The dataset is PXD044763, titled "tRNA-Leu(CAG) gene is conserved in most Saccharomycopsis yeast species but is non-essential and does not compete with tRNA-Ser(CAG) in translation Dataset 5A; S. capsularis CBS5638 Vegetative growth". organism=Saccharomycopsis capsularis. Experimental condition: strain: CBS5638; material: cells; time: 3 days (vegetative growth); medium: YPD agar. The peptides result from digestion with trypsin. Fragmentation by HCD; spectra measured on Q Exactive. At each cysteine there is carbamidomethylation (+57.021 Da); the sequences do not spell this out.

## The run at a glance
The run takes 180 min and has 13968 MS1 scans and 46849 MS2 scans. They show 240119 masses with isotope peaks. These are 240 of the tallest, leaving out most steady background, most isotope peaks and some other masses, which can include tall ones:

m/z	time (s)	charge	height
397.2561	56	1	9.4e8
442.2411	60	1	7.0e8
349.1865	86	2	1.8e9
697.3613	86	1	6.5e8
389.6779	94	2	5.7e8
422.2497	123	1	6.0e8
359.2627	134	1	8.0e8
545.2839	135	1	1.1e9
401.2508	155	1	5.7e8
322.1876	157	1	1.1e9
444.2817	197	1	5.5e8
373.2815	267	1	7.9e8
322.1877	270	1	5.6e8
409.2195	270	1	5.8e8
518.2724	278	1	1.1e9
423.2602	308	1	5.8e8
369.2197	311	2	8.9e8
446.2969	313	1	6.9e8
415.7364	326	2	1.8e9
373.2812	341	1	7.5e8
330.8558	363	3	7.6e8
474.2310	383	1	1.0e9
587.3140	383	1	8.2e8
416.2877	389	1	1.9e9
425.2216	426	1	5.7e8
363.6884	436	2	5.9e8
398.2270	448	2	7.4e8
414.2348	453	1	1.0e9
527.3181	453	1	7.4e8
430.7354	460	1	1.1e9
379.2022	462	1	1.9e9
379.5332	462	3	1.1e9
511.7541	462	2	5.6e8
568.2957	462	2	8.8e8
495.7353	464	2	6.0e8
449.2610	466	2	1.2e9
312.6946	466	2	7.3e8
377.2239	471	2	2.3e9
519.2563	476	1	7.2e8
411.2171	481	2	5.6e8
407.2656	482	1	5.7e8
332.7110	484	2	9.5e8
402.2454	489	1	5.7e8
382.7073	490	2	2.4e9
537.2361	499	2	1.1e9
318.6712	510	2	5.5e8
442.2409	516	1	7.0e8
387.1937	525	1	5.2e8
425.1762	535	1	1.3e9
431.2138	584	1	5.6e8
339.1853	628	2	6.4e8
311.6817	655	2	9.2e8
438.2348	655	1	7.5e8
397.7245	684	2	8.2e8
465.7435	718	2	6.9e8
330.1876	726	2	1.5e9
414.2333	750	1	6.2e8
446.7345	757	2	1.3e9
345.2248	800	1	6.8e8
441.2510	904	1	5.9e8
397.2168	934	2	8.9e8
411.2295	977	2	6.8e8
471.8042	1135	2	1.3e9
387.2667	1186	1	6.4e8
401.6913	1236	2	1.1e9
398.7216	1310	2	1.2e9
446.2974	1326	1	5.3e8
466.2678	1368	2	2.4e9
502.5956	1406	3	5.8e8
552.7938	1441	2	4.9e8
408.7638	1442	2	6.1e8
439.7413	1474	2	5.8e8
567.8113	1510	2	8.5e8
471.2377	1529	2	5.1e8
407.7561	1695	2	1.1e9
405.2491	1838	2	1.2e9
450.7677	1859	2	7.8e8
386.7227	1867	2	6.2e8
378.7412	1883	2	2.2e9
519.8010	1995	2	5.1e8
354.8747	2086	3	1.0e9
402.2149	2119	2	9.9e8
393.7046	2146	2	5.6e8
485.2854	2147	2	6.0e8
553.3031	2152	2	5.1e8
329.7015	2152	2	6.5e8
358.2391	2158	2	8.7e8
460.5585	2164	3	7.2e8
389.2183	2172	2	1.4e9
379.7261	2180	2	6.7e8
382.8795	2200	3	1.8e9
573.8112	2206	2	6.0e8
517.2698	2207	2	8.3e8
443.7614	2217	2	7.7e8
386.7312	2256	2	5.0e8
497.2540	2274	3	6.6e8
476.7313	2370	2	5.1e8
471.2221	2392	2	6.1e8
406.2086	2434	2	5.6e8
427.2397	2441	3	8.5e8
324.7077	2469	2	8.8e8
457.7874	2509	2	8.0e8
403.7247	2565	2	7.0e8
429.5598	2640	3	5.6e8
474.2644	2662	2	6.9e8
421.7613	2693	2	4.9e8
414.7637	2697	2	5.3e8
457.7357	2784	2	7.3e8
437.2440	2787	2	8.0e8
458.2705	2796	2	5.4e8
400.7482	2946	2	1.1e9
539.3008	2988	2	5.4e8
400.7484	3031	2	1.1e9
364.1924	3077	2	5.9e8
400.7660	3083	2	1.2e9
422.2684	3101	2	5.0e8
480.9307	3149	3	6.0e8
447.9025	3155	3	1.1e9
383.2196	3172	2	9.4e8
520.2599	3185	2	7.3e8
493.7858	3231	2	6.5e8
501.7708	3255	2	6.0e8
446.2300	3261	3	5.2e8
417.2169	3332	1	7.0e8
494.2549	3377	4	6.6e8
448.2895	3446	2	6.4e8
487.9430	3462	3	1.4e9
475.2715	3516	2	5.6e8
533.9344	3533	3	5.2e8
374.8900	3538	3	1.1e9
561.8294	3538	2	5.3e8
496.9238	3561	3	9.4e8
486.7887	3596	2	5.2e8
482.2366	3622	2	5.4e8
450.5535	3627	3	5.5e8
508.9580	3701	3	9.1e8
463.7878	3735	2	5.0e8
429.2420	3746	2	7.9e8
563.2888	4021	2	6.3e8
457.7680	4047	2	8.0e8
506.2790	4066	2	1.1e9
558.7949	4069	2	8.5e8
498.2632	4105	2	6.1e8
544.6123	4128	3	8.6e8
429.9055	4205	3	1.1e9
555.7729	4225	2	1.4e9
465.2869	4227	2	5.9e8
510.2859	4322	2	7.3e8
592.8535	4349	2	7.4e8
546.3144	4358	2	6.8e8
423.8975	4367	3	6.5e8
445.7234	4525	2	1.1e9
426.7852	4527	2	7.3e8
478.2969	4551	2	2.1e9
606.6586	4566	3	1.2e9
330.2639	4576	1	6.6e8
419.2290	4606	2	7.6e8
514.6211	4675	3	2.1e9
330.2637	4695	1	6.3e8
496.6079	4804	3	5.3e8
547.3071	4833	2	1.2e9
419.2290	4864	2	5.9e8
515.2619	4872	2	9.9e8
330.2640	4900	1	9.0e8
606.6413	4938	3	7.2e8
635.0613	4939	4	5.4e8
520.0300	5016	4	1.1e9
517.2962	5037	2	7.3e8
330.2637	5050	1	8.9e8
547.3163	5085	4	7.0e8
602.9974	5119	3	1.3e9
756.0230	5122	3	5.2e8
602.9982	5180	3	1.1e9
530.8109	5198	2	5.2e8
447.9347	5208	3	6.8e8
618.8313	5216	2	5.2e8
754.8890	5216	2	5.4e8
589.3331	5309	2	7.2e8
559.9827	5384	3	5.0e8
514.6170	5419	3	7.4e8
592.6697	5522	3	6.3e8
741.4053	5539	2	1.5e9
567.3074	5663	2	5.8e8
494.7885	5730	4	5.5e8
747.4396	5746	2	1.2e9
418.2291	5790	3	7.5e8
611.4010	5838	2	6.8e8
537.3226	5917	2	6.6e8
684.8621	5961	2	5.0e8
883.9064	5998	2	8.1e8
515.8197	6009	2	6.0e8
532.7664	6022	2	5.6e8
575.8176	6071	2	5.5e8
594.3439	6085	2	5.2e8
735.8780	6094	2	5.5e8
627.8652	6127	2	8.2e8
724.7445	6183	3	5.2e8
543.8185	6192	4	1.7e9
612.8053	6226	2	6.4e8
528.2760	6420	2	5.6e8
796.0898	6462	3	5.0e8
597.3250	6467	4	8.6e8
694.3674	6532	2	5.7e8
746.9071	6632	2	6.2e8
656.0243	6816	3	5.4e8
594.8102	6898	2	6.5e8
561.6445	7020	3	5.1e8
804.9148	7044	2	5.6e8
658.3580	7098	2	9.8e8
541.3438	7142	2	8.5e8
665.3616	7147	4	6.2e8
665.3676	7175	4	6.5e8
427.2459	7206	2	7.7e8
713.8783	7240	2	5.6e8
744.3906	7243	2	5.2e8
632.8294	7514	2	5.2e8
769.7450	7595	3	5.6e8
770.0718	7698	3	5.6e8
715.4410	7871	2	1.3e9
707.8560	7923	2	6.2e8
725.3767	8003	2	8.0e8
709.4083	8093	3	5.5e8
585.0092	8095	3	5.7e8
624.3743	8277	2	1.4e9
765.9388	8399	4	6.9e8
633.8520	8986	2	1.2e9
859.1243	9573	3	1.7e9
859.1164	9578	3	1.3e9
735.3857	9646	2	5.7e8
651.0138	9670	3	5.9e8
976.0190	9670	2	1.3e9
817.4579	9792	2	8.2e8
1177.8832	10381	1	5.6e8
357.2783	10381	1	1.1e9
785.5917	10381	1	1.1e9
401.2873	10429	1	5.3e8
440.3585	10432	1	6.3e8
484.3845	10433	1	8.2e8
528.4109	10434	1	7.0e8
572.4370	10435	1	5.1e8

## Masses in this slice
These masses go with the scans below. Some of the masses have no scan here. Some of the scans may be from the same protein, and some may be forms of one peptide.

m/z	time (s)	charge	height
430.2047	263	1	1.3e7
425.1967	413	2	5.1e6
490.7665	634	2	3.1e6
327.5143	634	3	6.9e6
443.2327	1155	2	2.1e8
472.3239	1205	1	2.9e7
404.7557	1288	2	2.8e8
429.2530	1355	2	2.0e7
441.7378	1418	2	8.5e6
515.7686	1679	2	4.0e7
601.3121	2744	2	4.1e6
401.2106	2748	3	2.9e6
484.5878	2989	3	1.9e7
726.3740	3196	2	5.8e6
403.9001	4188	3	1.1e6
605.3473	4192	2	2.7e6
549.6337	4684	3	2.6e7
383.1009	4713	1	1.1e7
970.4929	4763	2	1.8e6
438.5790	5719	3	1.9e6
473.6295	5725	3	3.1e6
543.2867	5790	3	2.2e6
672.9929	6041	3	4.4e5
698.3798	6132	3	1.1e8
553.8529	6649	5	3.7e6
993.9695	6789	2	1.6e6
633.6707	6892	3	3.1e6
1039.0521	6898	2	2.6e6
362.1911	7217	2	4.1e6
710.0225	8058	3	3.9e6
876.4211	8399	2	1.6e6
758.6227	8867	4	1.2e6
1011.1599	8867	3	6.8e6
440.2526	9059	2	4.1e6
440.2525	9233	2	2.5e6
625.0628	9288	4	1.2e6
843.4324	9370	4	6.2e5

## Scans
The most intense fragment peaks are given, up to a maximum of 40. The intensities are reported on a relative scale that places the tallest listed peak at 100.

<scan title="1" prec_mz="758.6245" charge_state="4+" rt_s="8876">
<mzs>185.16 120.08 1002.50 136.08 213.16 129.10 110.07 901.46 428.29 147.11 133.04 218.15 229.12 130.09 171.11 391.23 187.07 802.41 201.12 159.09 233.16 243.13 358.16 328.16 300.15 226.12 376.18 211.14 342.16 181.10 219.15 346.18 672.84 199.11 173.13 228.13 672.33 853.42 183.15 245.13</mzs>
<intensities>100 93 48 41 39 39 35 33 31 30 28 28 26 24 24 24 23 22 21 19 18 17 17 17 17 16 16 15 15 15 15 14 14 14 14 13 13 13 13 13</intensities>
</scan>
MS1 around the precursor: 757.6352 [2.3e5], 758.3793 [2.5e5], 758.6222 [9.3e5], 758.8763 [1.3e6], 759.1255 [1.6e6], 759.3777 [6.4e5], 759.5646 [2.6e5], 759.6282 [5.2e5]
Interpreted peaks:
  110.07 immonium H
  120.08 immonium F
  129.10 y(1)-H2O
  130.09 y(1)-NH3
  133.04 immonium C(cam)
  147.11 y(1)
  171.11 int. PT-CO
  181.10 int. PT-H2O
  183.15 int. PL-CO
  185.16 a(2)
  187.07 int. GE
  199.11 int. PT
  201.12 y(2)-NH3
  211.14 int. PL
  213.16 b(2)
  218.15 y(2)
  226.12 int. PQ
  228.13 int. IN
  243.13 int. EL
  300.15 int. GEL
  328.16 int. PTF-H2O
  342.16 int. FGH
  346.18 int. PTF
  358.16 int. LED
  428.29 y(4)
  672.33 y(12)++
  672.84 y(12)++ M+1
  802.41 y(14)++
  901.46 y(16)++
  1002.50 y(9)
ID: LVGELEDSCINPTFIFGHPQMMSPLAK
Reliability: 0.90

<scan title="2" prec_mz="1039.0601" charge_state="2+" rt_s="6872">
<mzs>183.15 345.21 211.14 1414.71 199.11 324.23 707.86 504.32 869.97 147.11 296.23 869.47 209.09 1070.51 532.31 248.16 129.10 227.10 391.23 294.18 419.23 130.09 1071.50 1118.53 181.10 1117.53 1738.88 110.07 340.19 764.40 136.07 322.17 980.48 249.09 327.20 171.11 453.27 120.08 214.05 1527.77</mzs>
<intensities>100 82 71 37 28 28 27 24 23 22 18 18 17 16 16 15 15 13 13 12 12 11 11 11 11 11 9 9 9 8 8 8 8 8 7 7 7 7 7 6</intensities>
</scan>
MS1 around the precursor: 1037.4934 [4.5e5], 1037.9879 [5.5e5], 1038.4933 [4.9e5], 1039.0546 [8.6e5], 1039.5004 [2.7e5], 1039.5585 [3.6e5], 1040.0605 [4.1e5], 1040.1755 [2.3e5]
Interpreted peaks:
  110.07 immonium H
  129.10 y(1)-H2O
  130.09 y(1)-NH3
  136.07 immonium Y
  147.11 y(1)
  171.11 int. GI
  183.15 int. PI-CO
  199.11 a(2)
  209.09 b(2)-H2O
  211.14 int. PI
  227.10 b(2)
  248.16 y(2)
  322.17 b(3)-H2O
  324.23 int. IPI
  327.20 y(3)-H2O
  340.19 b(3)
  345.21 y(3)
  419.23 b(4)-H2O
  532.31 b(5)-H2O
  707.86 y(13)++
  764.40 y(14)++
  869.47 y(16)++
  869.97 y(16)++ M+1
  980.48 y(9)
  1117.53 y(10)
  1118.53 y(10) M+1
  1414.71 y(13)
ID: EPIPILPTVHYNMGGIPTK
Reliability: 0.99

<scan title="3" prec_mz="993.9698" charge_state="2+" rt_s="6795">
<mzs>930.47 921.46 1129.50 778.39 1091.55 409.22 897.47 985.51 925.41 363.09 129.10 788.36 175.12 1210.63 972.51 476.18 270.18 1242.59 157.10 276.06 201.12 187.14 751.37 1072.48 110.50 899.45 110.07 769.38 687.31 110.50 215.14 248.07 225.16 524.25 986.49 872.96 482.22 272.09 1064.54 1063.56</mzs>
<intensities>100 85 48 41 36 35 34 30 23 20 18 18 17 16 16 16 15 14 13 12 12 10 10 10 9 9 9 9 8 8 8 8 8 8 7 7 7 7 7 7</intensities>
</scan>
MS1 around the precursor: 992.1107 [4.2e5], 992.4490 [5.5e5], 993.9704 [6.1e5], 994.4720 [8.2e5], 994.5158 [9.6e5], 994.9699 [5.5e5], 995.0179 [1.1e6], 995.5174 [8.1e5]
Interpreted peaks:
  110.07 immonium H
  129.10 a(2)
  157.10 b(2)
  175.12 y(1)
  270.18 b(3)
  363.09 int. SCD
  409.22 y(3)
  476.18 int. LSCD
  524.25 y(4)
  687.31 y(5)
  788.36 y(6)
  925.41 y(7)
  1072.48 y(8)
  1129.50 y(9)
  1242.59 y(10)
ID: GVLSCDLIGFHTYDYAR
Reliability: 0.99

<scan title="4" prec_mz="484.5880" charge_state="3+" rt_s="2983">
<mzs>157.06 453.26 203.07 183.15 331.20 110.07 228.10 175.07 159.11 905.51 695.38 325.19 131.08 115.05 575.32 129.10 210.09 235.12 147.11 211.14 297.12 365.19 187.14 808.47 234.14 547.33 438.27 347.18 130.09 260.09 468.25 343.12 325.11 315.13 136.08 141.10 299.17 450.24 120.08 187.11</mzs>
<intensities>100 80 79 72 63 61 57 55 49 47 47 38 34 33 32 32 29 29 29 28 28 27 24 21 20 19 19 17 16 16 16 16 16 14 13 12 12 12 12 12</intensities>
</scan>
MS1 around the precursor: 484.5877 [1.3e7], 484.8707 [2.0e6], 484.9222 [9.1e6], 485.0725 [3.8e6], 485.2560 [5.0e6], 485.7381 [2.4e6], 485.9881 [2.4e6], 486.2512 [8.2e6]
Interpreted peaks:
  110.07 immonium H
  129.10 y(1)-H2O
  130.09 y(1)-NH3
  147.11 y(1)
  159.11 int. SV-CO
  175.07 a(2)
  183.15 int. PI-CO
  187.11 int. SV
  203.07 b(2)
  211.14 int. PI
  234.14 y(2)
  235.12 int. HP
  260.09 b(3)
  325.19 int. PIN
  331.20 y(3)
  343.12 b(4)-H2O
  365.19 int. NIH
  438.27 int. PINI
  450.24 y(4)-H2O
  453.26 y(8)++
  468.25 y(4)
  575.32 int. PINIH
  695.38 y(6)
  808.47 y(7)
  905.51 y(8)
ID: SN[+0.9840]GTSVPINIHPSK
Reliability: 0.98

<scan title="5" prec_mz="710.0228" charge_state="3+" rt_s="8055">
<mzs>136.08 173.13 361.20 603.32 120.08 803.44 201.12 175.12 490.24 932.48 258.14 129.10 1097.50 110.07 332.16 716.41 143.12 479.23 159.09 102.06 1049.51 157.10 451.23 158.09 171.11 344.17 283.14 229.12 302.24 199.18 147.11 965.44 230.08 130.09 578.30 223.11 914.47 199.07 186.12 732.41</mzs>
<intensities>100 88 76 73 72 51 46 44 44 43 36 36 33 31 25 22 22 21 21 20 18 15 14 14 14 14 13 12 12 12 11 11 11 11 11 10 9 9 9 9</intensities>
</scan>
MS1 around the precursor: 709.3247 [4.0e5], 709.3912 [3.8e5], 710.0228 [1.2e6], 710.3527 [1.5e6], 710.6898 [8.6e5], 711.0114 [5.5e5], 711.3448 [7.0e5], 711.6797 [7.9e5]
Interpreted peaks: no assignments
ID: none found

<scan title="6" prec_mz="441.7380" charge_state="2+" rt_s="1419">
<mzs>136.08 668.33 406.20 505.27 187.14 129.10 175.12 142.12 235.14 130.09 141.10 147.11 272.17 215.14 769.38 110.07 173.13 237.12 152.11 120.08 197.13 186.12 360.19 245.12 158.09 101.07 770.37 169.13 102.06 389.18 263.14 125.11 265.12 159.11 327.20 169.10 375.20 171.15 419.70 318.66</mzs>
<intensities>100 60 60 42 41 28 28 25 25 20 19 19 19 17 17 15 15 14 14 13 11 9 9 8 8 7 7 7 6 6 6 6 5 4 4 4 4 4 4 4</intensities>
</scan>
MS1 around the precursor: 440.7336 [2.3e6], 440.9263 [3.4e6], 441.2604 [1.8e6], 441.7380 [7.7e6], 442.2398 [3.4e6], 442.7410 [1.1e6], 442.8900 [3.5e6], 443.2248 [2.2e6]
Interpreted peaks:
  136.08 immonium Y
  158.09 y(1)-NH3
  175.12 y(1)
  187.14 a(2)
  197.13 b(2)-H2O
  215.14 b(2)
  235.14 int. YV-CO
  237.12 int. TY-CO
  245.12 y(2)-NH3
  263.14 int. YV
  265.12 int. TY
  360.19 b(3)-H2O
  389.18 y(4)-NH3
  406.20 y(4)
  505.27 y(5)
  668.33 y(6)
  769.38 y(7)
ID: LTYVGSSR
Reliability: 0.99

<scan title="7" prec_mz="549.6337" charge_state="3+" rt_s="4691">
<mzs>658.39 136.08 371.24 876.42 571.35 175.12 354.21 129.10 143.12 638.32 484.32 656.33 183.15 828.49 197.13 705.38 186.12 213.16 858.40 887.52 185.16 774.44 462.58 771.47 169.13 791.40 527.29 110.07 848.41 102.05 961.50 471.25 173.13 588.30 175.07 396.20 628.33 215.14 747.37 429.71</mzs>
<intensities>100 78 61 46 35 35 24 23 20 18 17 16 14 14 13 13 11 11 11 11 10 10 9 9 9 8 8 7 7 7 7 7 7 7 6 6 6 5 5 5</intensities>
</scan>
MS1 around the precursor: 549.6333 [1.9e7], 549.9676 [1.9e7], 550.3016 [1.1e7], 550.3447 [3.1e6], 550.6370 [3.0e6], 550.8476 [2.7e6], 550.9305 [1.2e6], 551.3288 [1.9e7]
Interpreted peaks:
  102.05 a(1)
  136.08 immonium Y
  169.13 int. PV-CO
  175.12 y(1)
  186.12 y(3)++
  197.13 int. PV
  215.14 a(2)
  354.21 y(3)-NH3
  371.24 y(3)
  484.32 y(4)
  571.35 y(5)
  638.32 b(11)++
ID: ELQEQYGVKSLPVR via the M+1 peak
Reliability: 0.65

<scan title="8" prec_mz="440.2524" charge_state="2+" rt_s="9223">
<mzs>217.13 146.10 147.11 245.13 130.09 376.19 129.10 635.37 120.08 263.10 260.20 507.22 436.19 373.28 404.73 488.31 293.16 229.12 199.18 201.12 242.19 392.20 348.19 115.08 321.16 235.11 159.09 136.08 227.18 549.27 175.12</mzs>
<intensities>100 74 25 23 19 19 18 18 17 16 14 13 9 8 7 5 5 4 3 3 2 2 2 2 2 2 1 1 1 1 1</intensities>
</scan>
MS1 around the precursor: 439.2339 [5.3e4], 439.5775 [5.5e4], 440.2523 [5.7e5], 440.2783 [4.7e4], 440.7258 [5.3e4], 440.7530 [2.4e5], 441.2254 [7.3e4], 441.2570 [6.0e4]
Interpreted peaks:
  120.08 immonium F
  129.10 y(1)-H2O
  130.09 y(1)-NH3
  147.11 y(1)
  199.18 int. LL-CO
  201.12 int. DL-CO
  217.13 a(2)
  227.18 int. LL
  229.12 int. DL
  235.11 int. FD-CO
  242.19 y(2)-H2O
  245.13 b(2)
  260.20 y(2)
  263.10 int. FD
  373.28 y(3)
  376.19 int. FDL
  392.20 b(3)
  488.31 y(4)
  507.22 b(4)
  635.37 y(5)
ID: [+26.0157]-AFFDLLK
Reliability: 0.85

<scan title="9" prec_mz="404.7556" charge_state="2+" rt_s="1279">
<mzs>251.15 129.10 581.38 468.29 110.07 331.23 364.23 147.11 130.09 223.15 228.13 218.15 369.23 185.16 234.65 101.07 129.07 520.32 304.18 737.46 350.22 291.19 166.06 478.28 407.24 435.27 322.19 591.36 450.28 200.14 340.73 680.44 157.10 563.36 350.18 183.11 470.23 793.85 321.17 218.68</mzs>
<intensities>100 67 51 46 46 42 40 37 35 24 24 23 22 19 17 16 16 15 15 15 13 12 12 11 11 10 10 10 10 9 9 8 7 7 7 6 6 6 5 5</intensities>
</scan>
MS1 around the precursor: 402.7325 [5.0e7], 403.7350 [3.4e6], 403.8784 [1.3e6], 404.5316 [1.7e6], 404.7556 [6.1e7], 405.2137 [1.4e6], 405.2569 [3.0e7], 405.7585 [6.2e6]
Interpreted peaks:
  101.07 a(2)
  110.07 immonium H
  129.07 b(2)
  129.10 y(1)-H2O
  130.09 y(1)-NH3
  147.11 y(1)
  157.10 int. GV
  200.14 a(3)
  218.15 y(2)
  223.15 int. IH-CO
  228.13 b(3)
  234.65 y(4)++
  251.15 int. IH
  291.19 y(5)++
  322.19 int. HLA
  331.23 y(3)
  340.73 y(6)++
  350.22 int. VIH
  364.23 int. IHL
  369.23 y(7)++
  407.24 int. GVIH
  435.27 int. IHLA
  450.28 y(4)-H2O
  468.29 y(4)
  478.28 b(5)
  563.36 a(6)
  581.38 y(5)
  591.36 b(6)
  680.44 y(6)
  737.46 y(7)
ID: AGVIHLAK
Reliability: 0.99

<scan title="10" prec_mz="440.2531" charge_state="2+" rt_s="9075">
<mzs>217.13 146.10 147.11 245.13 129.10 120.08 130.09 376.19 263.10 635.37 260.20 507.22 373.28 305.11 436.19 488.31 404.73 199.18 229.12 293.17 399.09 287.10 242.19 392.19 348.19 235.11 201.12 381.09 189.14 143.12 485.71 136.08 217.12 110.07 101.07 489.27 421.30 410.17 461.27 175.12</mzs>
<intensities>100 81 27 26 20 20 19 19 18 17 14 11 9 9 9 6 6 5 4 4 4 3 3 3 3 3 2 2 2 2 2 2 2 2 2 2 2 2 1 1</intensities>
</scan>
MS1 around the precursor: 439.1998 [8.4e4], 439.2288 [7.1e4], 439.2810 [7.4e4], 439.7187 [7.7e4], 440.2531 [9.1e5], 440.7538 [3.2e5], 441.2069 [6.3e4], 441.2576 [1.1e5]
Same precursor as scan 8, but 2 min earlier. The peaks in common include scan 8's b(2), b(3), b(4), y(1), y(2), y(3), y(4) and y(5).
Interpreted peaks:
  120.08 immonium F
  129.10 y(1)-H2O
  130.09 y(1)-NH3
  147.11 y(1)
  201.12 int. DL-CO
  217.13 a(2)
  229.12 int. DL
  235.11 int. FD-CO
  242.19 y(2)-H2O
  245.13 b(2)
  260.20 y(2)
  263.10 int. FD
  373.28 y(3)
  376.19 int. FDL
  392.19 b(3)
  410.17 int. FFD
  488.31 y(4)
  489.27 int. FDLL
  507.22 b(4)
  635.37 y(5)
ID: [+26.0157]-AFFDLLK
Reliability: 0.85

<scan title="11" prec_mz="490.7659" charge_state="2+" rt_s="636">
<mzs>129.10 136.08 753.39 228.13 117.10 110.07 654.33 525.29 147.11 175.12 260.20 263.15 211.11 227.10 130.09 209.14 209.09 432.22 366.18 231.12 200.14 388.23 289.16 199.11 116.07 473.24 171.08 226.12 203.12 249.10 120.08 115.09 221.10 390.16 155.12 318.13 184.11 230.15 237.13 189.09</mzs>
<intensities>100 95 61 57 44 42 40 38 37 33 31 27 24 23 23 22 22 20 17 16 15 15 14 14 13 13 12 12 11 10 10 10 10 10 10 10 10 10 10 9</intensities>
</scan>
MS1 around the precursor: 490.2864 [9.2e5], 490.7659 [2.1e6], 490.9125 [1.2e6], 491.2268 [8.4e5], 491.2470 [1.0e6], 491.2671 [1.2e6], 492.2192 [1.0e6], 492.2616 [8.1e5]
Interpreted peaks:
  110.07 immonium H
  175.12 y(1)
  200.14 a(2)
  211.11 b(2)-NH3
  228.13 b(2)
  263.15 y(4)++
  289.16 y(2)
  366.18 int. VEH
  388.23 y(3)
  432.22 y(7)-H2O++
  525.29 y(4)
  654.33 y(5)
  753.39 y(6)
ID: VQVEHVNR
Reliability: 0.99

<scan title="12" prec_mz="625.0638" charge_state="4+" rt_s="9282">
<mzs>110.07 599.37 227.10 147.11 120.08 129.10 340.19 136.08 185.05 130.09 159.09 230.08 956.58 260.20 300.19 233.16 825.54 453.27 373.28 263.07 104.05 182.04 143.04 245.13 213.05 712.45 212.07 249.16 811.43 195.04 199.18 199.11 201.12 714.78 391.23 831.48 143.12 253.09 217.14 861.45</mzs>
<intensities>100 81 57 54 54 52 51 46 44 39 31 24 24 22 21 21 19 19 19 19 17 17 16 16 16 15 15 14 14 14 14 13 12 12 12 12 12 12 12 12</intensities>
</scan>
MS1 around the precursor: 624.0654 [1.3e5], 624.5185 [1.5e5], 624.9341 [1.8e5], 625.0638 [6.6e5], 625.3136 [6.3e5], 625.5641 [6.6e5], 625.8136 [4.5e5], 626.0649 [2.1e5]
Interpreted peaks:
  104.05 immonium M
  110.07 immonium H
  129.10 y(1)-H2O
  130.09 y(1)-NH3
  136.08 immonium Y
  147.11 y(1)
  159.09 immonium W
  199.11 int. PE-CO
  212.07 b(2)-H2O
  213.05 b(2)-NH3
  217.14 int. LM-CO
  227.10 int. PE
  230.08 b(2)
  245.13 int. LM
  253.09 int. HD
  260.20 y(2)
  263.07 int. DM[+15.9949]
  300.19 y(5)++
  340.19 int. LPE
  373.28 y(3)
  453.27 int. LLPE
  599.37 y(5)
  712.45 y(6)
  714.78 b(11)++
  811.43 y(13)++
  825.54 y(7)
  956.58 y(8)
ID: NDDM[+15.9949]VWVHDYHLMLLPELLK
Reliability: 0.98

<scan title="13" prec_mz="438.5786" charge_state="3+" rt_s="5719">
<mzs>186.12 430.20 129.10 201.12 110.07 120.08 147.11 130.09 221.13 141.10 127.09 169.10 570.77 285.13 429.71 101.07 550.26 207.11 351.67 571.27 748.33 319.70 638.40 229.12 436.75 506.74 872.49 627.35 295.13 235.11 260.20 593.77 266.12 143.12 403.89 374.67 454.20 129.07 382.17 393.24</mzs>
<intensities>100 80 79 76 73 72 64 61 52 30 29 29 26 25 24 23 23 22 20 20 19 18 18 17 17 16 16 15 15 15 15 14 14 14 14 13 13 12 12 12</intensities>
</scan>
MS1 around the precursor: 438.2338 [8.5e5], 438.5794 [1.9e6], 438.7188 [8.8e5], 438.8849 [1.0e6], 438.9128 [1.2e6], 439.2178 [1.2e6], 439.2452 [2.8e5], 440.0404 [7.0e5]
Interpreted peaks:
  101.07 immonium Q
  110.07 immonium H
  120.08 immonium F
  129.10 y(1)-H2O
  130.09 y(1)-NH3
  147.11 y(1)
  186.12 a(2)
  260.20 y(2)
  319.70 y(5)++
  436.75 y(7)++
  638.40 y(5)
  872.49 y(7)
ID: NVDLSFHQLLK
Reliability: 0.99

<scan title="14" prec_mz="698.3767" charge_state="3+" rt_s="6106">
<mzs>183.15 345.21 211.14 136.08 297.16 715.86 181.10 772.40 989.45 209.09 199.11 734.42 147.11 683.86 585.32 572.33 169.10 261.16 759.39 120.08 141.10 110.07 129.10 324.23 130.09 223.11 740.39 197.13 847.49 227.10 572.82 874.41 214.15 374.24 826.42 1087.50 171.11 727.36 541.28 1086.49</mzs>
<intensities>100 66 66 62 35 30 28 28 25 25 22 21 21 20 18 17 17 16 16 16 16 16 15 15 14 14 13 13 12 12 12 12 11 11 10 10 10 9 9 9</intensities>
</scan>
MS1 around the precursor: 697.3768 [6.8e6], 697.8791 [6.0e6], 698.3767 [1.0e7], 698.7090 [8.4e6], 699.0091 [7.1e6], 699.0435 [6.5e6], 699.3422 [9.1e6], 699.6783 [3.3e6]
Compared with scan 2, this peptide measures about 16.00 Da heavier. Recurring here: scan 2's b(2), y(1) and y(3). Moved by the same mass, divided by the ion's charge: scan 2's y(13)++ to 715.86, y(14)++ to 772.40.
Interpreted peaks:
  110.07 immonium H
  129.10 y(1)-H2O
  130.09 y(1)-NH3
  136.08 immonium Y
  147.11 y(1)
  199.11 a(2)
  209.09 b(2)-H2O
  227.10 b(2)
  345.21 y(3)
  585.32 y(16)+++
  683.86 y(13)-CH4SO++
  715.86 y(13)++
  772.40 y(14)++
ID: EPIPILPTVHYNM[+15.9949]GGIPTK
Reliability: 0.90

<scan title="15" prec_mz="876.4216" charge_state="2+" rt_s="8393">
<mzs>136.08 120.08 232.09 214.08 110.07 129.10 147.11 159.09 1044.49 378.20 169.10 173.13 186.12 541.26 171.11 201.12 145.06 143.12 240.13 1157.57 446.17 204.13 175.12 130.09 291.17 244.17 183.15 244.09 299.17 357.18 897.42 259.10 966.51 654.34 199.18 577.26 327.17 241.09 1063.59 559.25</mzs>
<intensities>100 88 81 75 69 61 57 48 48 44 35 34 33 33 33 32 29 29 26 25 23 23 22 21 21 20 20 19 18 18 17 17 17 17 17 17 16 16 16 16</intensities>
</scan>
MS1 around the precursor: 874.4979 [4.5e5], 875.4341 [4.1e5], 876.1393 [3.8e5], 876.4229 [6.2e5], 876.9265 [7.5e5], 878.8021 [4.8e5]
Interpreted peaks:
  120.08 immonium F
  129.10 y(1)-H2O
  130.09 y(1)-NH3
  136.08 immonium Y
  145.06 b(2)
  147.11 y(1)
  173.13 int. SL-CO
  186.12 y(2)-H2O
  201.12 int. SL
  204.13 y(2)
  214.08 b(3)-H2O
  232.09 b(3)
  244.09 int. NE
  291.17 y(3)
  327.17 b(4)-H2O
  357.18 int. NEL
  378.20 y(4)
  541.26 y(5)
  577.26 b(6)-H2O
  654.34 y(6)
  897.42 y(8)
  1044.49 y(9)
  1157.57 y(10)
ID: SGSLSYIFNELYSSGK
Reliability: 0.99

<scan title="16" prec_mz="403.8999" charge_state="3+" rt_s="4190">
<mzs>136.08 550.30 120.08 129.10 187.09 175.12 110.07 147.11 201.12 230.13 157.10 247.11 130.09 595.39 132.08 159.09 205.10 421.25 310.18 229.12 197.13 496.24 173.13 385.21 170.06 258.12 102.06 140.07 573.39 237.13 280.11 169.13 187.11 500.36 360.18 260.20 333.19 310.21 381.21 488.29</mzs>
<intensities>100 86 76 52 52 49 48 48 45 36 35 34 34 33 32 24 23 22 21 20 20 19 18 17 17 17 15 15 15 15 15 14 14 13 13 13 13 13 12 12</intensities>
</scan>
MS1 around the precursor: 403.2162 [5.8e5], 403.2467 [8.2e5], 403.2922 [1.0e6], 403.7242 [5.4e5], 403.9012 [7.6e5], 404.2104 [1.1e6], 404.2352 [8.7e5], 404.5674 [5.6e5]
Interpreted peaks:
  129.10 y(1)-H2O
  130.09 y(1)-NH3
  136.08 immonium Y
  147.11 y(1)
  310.18 y(2)
  310.21 int. PVL
  381.21 y(3)
  488.29 b(4)
  496.24 y(4)
ID: KYPVLLDAYK
Reliability: 0.99

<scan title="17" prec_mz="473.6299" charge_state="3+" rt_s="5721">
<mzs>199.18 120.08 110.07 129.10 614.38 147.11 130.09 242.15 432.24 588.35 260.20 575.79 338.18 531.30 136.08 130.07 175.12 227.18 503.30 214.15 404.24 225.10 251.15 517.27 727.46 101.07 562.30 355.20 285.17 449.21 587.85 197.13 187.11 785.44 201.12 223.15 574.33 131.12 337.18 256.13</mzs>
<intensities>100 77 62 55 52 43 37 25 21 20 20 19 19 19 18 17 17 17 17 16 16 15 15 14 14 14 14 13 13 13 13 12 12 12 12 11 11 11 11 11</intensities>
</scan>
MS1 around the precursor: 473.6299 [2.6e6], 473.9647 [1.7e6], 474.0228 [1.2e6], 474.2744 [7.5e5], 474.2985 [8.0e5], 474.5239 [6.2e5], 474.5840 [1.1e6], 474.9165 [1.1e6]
Interpreted peaks:
  101.07 immonium Q
  110.07 immonium H
  129.10 y(1)-H2O
  130.09 y(1)-NH3
  147.11 y(1)
  187.11 int. SV
  199.18 a(2)
  201.12 int. LS
  214.15 int. LQ-CO
  223.15 int. HL-CO
  225.10 int. SH
  227.18 b(2)
  242.15 int. LQ
  251.15 int. HL
  256.13 int. PAS
  260.20 y(2)
  338.18 int. LSH
  355.20 int. PASV
  587.85 y(11)-H2O++
  614.38 y(6)
  727.46 y(7)
ID: LLQLSHLPASVLK
Reliability: 0.90

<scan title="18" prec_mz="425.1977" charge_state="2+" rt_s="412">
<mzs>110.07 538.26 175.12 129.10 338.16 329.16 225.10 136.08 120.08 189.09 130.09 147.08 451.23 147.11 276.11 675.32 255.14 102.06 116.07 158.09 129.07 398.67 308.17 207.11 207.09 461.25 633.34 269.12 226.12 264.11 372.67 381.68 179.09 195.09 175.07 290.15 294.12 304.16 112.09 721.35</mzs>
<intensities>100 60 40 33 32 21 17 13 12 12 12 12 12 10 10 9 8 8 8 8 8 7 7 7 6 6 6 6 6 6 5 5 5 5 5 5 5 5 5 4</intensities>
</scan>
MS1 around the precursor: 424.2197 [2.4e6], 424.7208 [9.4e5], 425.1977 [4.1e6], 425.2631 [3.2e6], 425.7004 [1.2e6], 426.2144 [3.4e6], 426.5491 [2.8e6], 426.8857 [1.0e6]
Interpreted peaks:
  102.06 immonium E
  110.07 immonium H
  112.09 immonium R-NH3
  120.08 immonium F
  147.08 a(2)
  158.09 y(1)-NH3
  175.07 b(2)
  175.12 y(1)
  207.09 int. SH-H2O
  225.10 int. SH
  294.12 b(3)-H2O
  304.16 y(2)
  329.16 y(5)-H2O++
  338.16 y(5)++
  372.67 y(6)-H2O++
  381.68 y(6)++
  451.23 y(3)
  538.26 y(4)
  675.32 y(5)
ID: SSHSFER
Reliability: 0.95

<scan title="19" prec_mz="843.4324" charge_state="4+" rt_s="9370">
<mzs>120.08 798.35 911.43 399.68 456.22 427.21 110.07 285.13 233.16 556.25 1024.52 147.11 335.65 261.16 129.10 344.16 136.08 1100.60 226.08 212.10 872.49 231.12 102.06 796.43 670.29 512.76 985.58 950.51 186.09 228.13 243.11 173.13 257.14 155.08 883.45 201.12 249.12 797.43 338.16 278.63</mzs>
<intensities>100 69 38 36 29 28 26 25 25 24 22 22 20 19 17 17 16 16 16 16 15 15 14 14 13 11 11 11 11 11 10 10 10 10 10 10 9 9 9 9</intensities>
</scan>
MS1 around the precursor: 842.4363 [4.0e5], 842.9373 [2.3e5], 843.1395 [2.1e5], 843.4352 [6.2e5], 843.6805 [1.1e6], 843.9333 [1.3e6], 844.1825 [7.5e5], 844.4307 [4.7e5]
Interpreted peaks:
  102.06 immonium E
  110.07 immonium H
  120.08 immonium F
  129.10 y(1)-H2O
  147.11 y(1)
  173.13 int. LS-CO
  186.09 int. NA
  201.12 int. LS
  228.13 int. LN
  233.16 int. LF-CO
  243.11 int. NQ
  249.12 int. FT
  257.14 a(2)
  261.16 int. LF
  278.63 b(5)++
  285.13 b(2)
  335.65 b(6)++
  338.16 b(3)-H2O
  399.68 b(7)++
  427.21 b(4)
  456.22 b(8)++
  512.76 b(9)++
  556.25 b(5)
  670.29 b(6)
  798.35 b(7)
  872.49 y(7)
  911.43 b(8)
  985.58 y(8)
  1024.52 b(9)
  1100.60 y(9)
ID: HFAAENQLLFTEASALNAENVDLSFHQLLK
Reliability: 0.90

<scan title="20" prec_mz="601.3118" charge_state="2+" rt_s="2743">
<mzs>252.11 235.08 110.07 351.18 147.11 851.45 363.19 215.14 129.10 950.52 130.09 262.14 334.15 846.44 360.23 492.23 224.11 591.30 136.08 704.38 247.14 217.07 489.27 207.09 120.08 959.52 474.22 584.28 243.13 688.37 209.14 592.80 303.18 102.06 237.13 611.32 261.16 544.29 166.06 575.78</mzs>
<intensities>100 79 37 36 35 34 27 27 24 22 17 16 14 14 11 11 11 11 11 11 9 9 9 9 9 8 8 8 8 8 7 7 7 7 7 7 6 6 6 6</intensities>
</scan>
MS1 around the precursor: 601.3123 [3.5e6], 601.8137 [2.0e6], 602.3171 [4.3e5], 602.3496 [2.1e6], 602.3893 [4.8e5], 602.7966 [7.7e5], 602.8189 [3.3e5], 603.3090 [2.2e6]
Interpreted peaks:
  102.06 immonium E
  110.07 immonium H
  120.08 immonium F
  129.10 y(1)-H2O
  130.09 y(1)-NH3
  147.11 y(1)
  209.14 int. HV-CO
  224.11 a(2)
  235.08 b(2)-NH3
  237.13 int. HV
  247.14 int. VF
  252.11 b(2)
  261.16 int. FL
  262.14 y(2)
  334.15 b(3)-NH3
  351.18 b(3)
  360.23 int. VFL
  363.19 y(3)
  474.22 y(4)-H2O
  489.27 int. FLVE
  492.23 y(4)
  544.29 y(9)++
  591.30 y(5)
  592.80 parent-NH3++
  611.32 b(5)
  704.38 y(6)
  851.45 y(7)
  950.52 y(8)
ID: NHVFLVETDK
Reliability: 0.99

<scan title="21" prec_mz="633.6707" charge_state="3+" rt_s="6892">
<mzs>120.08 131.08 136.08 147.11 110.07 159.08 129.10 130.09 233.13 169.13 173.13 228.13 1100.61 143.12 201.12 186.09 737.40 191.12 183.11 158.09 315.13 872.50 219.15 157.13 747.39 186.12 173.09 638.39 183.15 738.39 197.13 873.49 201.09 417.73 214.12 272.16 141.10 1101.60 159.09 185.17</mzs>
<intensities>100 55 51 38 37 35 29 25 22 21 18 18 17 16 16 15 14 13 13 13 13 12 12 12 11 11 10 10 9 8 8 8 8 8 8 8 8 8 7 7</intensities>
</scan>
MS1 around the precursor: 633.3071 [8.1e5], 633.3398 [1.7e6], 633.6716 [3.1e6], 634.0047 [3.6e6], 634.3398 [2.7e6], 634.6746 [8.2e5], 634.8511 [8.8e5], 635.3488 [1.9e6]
Against scan 13, this peptide measures about 585.28 Da heavier. Shared peaks include scan 13's y(1), y(5) and y(7).
Interpreted peaks:
  110.07 immonium H
  120.08 immonium F
  129.10 y(1)-H2O
  130.09 y(1)-NH3
  131.08 a(2)
  147.11 y(1)
  158.09 int. NA-CO
  159.08 b(2)
  173.09 int. AE-CO
  173.13 int. LS-CO
  183.11 int. LS-H2O
  186.09 int. NA
  186.12 int. NV-CO
  201.09 int. AE
  201.12 int. LS
  214.12 int. NV
  228.13 int. LN
  272.16 b(3)
  315.13 int. NAE
  638.39 y(5)
  872.50 y(7)
  1100.61 y(9)
ID: SALNAENVDLSFHQLLK
Reliability: 0.90

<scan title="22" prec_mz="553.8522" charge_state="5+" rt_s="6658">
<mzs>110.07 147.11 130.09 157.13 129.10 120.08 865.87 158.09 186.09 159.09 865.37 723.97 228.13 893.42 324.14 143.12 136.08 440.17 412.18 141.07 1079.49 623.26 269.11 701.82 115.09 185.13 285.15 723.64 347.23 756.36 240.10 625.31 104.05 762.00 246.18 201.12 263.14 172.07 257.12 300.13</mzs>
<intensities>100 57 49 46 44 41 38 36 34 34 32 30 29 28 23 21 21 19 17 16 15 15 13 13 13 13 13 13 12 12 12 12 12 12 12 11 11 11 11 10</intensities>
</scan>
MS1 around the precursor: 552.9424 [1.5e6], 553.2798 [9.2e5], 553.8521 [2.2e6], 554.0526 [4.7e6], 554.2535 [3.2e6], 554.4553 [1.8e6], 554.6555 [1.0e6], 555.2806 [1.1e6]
Interpreted peaks:
  104.05 immonium M
  110.07 immonium H
  129.10 y(1)-H2O
  130.09 y(1)-NH3
  136.08 immonium Y
  147.11 y(1)
  157.13 int. AL-CO
  158.09 int. NA-CO
  159.09 immonium W
  172.07 int. GN
  185.13 int. AL
  186.09 int. NA
  201.12 int. TV
  228.13 b(3)
  246.18 y(2)
  257.12 int. NAA
  269.11 int. MH
  285.15 int. GIN
  324.14 int. WH
  347.23 y(3)
  440.17 int. GNMH
  625.31 y(5)
  701.82 y(10)++
  723.64 y(17)+++
  723.97 y(17)+++ M+1
  756.36 y(6)
  865.37 y(13)++
  865.87 y(13)++ M+1
  893.42 y(7)
  1079.49 y(8)
ID: GGINAALGNMHPDDWHWHMYDTVK
Reliability: 0.90

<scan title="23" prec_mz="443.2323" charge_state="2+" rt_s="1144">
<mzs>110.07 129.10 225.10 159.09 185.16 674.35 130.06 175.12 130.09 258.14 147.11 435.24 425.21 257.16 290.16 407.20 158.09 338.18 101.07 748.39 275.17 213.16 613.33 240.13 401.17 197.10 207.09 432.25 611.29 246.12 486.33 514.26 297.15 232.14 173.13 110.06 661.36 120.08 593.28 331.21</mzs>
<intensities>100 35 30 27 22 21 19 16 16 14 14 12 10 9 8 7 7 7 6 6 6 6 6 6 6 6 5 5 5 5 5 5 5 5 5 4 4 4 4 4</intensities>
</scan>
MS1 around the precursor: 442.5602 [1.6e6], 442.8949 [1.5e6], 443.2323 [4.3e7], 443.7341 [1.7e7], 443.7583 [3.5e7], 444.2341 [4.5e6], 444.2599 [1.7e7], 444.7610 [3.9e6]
Interpreted peaks:
  101.07 immonium Q
  110.07 immonium H
  129.10 y(1)-H2O
  130.09 y(1)-NH3
  147.11 y(1)
  159.09 immonium W
  197.10 a(2)
  207.09 b(2)-H2O
  225.10 b(2)
  257.16 y(2)-H2O
  258.14 y(2)-NH3
  275.17 y(2)
  297.15 b(5)-H2O++
  338.18 b(3)
  407.20 b(4)-H2O
  425.21 b(4)
  593.28 b(5)-H2O
  611.29 b(5)
  661.36 y(5)
  748.39 y(6)
ID: HSLSWQK
Reliability: 0.99

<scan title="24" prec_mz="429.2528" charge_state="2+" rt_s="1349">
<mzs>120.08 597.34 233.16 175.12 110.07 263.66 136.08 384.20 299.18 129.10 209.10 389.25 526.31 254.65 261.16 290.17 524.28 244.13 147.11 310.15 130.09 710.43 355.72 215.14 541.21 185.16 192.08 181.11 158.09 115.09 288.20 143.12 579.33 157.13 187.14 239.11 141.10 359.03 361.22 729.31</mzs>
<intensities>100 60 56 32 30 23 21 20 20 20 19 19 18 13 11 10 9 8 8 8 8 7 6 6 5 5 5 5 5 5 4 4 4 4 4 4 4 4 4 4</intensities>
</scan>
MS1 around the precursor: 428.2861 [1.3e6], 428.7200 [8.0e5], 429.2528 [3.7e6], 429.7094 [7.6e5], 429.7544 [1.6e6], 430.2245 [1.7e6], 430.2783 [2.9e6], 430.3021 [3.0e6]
Interpreted peaks:
  110.07 immonium H
  120.08 immonium F
  158.09 y(1)-NH3
  175.12 y(1)
  181.11 int. AH-CO
  187.14 int. TI-CO
  209.10 int. AH
  215.14 int. TI
  233.16 a(2)
  239.11 int. HT
  254.65 y(4)-H2O++
  261.16 b(2)
  263.66 y(4)++
  288.20 y(2)
  290.17 y(5)-H2O++
  299.18 y(5)++
  310.15 int. AHT
  355.72 y(6)++
  389.25 y(3)
  526.31 y(4)
  579.33 y(5)-H2O
  597.34 y(5)
  710.43 y(6)
ID: FIAHTIR
Reliability: 0.99

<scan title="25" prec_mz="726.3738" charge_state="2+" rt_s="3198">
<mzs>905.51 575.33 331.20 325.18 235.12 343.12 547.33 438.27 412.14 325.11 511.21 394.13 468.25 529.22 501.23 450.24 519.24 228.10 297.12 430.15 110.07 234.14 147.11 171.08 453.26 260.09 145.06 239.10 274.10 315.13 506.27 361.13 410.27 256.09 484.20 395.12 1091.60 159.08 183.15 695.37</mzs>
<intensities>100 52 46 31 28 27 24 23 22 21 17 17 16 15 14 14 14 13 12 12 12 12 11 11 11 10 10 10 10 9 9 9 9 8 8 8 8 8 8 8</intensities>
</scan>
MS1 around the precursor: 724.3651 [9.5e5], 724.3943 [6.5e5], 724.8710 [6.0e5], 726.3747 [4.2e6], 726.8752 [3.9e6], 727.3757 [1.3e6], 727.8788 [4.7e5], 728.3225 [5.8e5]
The same neutral mass as scan 4, at another charge, but 4 min later. The peaks in common include scan 4's b(3), y(1), y(2), y(3), y(4), y(6), y(8) and y(8)++.
Interpreted peaks:
  110.07 immonium H
  147.11 y(1)
  159.08 int. GT
  234.14 y(2)
  235.12 int. HP
  256.09 int. N[+0.9840]GT-H2O
  260.09 b(3)
  274.10 int. N[+0.9840]GT
  325.18 int. PIN
  331.20 y(3)
  343.12 b(4)-H2O
  361.13 b(4)
  430.15 b(5)-H2O
  438.27 int. PINI
  450.24 y(4)-H2O
  453.26 y(8)++
  468.25 y(4)
  529.22 b(6)-H2O
  575.33 int. PINIH
  695.37 y(6)
  905.51 y(8)
ID: SN[+0.9840]GTSVPINIHPSK
Reliability: 0.95

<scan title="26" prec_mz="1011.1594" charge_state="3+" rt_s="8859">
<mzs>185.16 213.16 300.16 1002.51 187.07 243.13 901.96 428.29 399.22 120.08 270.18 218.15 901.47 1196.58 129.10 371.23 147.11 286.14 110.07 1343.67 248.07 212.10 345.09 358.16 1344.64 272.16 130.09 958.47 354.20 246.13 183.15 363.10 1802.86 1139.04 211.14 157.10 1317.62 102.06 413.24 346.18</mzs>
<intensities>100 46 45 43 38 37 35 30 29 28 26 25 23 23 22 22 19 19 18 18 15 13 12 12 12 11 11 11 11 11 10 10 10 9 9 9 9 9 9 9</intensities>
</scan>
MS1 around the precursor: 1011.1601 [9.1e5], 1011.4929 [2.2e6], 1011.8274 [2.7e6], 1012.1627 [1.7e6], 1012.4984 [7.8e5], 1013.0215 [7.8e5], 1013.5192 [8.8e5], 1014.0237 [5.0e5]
Same neutral mass as scan 1, in a different charge state and at about the same time. Shared peaks include that scan's b(2), y(1), y(2), y(4), y(9) and y(16)++.
Interpreted peaks:
  102.06 immonium E
  110.07 immonium H
  120.08 immonium F
  129.10 y(1)-H2O
  130.09 y(1)-NH3
  147.11 y(1)
  157.10 int. VG
  183.15 int. PL-CO
  185.16 a(2)
  187.07 int. GE
  211.14 int. PL
  212.10 int. NP
  213.16 b(2)
  218.15 y(2)
  243.13 int. EL
  248.07 int. SC
  270.18 b(3)
  286.14 int. VGE
  300.16 int. GEL
  345.09 int. DSC-H2O
  346.18 int. PTF
  358.16 int. LED
  363.10 int. DSC
  371.23 a(4)
  399.22 b(4)
  428.29 y(4)
  901.47 y(16)++
  901.96 y(16)++ M+1
  958.47 y(17)++
  1002.51 y(9)
  1196.58 y(11)
  1343.67 y(12)
ID: LVGELEDSCINPTFIFGHPQMMSPLAK
Reliability: 0.90

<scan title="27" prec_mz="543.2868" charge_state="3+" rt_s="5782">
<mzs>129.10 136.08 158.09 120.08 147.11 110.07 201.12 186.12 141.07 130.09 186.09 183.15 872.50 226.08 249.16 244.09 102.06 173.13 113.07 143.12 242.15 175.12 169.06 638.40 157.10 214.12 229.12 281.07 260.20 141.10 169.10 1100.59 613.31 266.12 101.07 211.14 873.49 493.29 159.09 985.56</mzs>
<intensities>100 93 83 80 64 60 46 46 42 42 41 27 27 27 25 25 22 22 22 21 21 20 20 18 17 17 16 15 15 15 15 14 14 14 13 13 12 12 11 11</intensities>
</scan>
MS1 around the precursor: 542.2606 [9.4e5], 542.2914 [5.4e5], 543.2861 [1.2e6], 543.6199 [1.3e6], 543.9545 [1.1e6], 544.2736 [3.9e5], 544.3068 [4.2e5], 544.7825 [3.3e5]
Relative to scan 21, this peptide measures about 271.15 Da lighter. Shared peaks include that scan's y(1), y(5) and y(7).
Interpreted peaks:
  101.07 immonium Q
  102.06 immonium E
  110.07 immonium H
  120.08 immonium F
  129.10 y(1)-H2O
  130.09 y(1)-NH3
  147.11 y(1)
  158.09 a(2)
  169.06 b(2)-NH3
  186.09 b(2)
  260.20 y(2)
  493.29 y(8)++
  638.40 y(5)
  872.50 y(7)
ID: NAENVDLSFHQLLK
Reliability: 0.99

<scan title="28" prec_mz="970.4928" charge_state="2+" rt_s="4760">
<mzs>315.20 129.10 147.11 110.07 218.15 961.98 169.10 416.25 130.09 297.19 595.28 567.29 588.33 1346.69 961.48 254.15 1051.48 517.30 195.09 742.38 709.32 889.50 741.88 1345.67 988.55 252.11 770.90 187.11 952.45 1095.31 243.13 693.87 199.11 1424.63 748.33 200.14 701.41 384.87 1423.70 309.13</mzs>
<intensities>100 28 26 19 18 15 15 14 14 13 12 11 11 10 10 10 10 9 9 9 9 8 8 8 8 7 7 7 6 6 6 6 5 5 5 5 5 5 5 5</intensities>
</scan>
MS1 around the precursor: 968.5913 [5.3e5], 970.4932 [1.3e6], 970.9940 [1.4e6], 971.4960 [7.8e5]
Interpreted peaks: no assignments
ID: unknown

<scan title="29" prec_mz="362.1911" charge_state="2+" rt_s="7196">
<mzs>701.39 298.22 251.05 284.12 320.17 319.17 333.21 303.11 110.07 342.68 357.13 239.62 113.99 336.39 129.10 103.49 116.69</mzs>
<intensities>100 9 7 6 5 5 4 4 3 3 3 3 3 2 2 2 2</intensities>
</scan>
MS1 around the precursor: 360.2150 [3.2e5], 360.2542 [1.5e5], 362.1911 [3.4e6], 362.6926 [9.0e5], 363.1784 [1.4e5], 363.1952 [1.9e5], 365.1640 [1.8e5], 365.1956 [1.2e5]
Interpreted peaks: no assignments
ID: unassigned

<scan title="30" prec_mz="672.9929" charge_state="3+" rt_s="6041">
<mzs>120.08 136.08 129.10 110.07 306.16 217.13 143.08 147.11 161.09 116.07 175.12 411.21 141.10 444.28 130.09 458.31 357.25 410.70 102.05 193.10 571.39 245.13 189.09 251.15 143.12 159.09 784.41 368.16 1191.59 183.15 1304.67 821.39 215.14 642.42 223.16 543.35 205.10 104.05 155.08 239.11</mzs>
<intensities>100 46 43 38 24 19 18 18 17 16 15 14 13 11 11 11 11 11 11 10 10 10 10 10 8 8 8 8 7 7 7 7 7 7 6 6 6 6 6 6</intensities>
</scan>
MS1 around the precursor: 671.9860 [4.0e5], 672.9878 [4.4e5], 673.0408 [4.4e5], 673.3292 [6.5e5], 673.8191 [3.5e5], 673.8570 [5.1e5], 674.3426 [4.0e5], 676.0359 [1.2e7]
Interpreted peaks: no assignments
ID: no peptide assigned

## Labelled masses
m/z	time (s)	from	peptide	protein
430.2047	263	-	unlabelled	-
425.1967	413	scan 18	SSHSFER	Serine/threonine-protein phosphatase 2A 56 kDa regulatory subunit (A0AAV5QH59)
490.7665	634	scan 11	VQVEHVNR	Histone chaperone (A0AAV5QPW0)
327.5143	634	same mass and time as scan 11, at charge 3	VQVEHVNR	Histone chaperone (A0AAV5QPW0)
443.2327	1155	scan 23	HSLSWQK	Succinate dehydrogenase [ubiquinone] flavoprotein subunit, mitochondrial (A0AAV5QX09)
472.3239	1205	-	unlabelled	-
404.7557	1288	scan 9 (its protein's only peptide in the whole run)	AGVIHLAK	D-arabinitol 2-dehydrogenase [ribulose-forming] (A0AAV5QPE9) (rests on one peptide)
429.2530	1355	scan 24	FIAHTIR	Fructose-1,6-bisphosphatase (A0AAV5QLR1)
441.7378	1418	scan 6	LTYVGSSR	Histone chaperone (A0AAV5QPW0)
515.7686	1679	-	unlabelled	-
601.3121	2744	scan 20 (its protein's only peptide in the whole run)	NHVFLVETDK	Altered inheritance of mitochondria protein 18, mitochondrial (A0AAV5QNQ2) (rests on one peptide)
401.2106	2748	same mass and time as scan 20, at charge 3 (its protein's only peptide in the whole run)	NHVFLVETDK	Altered inheritance of mitochondria protein 18, mitochondrial (A0AAV5QNQ2) (rests on one peptide)
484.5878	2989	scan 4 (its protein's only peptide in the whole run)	SN[+0.9840]GTSVPINIHPSK	L33 (A0AAV5QT57) (rests on one peptide)
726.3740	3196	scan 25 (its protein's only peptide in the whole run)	SN[+0.9840]GTSVPINIHPSK	L33 (A0AAV5QT57) (rests on one peptide)
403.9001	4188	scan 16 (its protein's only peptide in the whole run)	KYPVLLDAYK	Imh1 protein (A0AAV5QKP7) (rests on one peptide)
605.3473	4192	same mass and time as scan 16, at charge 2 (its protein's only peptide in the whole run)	KYPVLLDAYK	Imh1 protein (A0AAV5QKP7) (rests on one peptide)
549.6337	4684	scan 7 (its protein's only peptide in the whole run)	ELQEQYGVKSLPVR via the M+1 peak (uncertain)	L33 (A0AAV5QT57), if the peptide is right (rests on one peptide)
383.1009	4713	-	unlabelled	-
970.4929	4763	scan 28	unlabelled	-
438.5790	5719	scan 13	NVDLSFHQLLK	Rab family GTPase (A0AAV5QMN9)
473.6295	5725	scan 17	LLQLSHLPASVLK	Succinate dehydrogenase [ubiquinone] flavoprotein subunit, mitochondrial (A0AAV5QX09)
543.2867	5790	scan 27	NAENVDLSFHQLLK	Rab family GTPase (A0AAV5QMN9)
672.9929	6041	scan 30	unlabelled	-
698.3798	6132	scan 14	EPIPILPTVHYNM[+15.9949]GGIPTK	Succinate dehydrogenase [ubiquinone] flavoprotein subunit, mitochondrial (A0AAV5QX09)
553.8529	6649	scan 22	GGINAALGNMHPDDWHWHMYDTVK	Succinate dehydrogenase [ubiquinone] flavoprotein subunit, mitochondrial (A0AAV5QX09)
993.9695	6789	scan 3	GVLSCDLIGFHTYDYAR	Trehalose-6-phosphate synthase (A0AAV5QR85)
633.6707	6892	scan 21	SALNAENVDLSFHQLLK	Rab family GTPase (A0AAV5QMN9)
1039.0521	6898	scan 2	EPIPILPTVHYNMGGIPTK	Succinate dehydrogenase [ubiquinone] flavoprotein subunit, mitochondrial (A0AAV5QX09)
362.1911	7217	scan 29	unlabelled	-
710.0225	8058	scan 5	unlabelled	-
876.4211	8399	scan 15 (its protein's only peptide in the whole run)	SGSLSYIFNELYSSGK	Homoserine dehydrogenase (A0AAV5QNE3) (rests on one peptide)
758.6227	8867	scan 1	LVGELEDSCINPTFIFGHPQMMSPLAK	Lysine--tRNA ligase (A0AAV5QQV0)
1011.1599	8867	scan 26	LVGELEDSCINPTFIFGHPQMMSPLAK	Lysine--tRNA ligase (A0AAV5QQV0)
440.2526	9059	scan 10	[+26.0157]-AFFDLLK	Porin (A0AAV5QEX3)
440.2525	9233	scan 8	[+26.0157]-AFFDLLK	Porin (A0AAV5QEX3)
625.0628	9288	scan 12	NDDM[+15.9949]VWVHDYHLMLLPELLK	Trehalose-6-phosphate synthase (A0AAV5QR85)
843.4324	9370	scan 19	HFAAENQLLFTEASALNAENVDLSFHQLLK	Rab family GTPase (A0AAV5QMN9)

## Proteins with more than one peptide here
- Scans 2, 14, 17, 22 and 23: 4 peptides of Succinate dehydrogenase [ubiquinone] flavoprotein subunit, mitochondrial (DASC09_063460, A0AAV5QX09, Saccharomycopsis crataegensis). These scans cover residues 102-125, 362-374, 395-413 and 606-612 of its 645 residues.
- Scans 3 and 12: 2 peptides of Trehalose-6-phosphate synthase (DASC09_042690, A0AAV5QR85, Saccharomycopsis crataegensis). These scans cover residues 135-154 and 193-209 of its 493 residues.
- Scans 6 and 11: 2 peptides of Histone chaperone (DASC09_039720, A0AAV5QPW0, Saccharomycopsis crataegensis). These scans cover residues 42-49 and 130-137 of its 296 residues.
- Scans 13, 19, 21 and 27: 4 peptides of Rab family GTPase (DASC09_030390, A0AAV5QMN9, Saccharomycopsis crataegensis). These scans cover residues 146-175 of its 220 residues.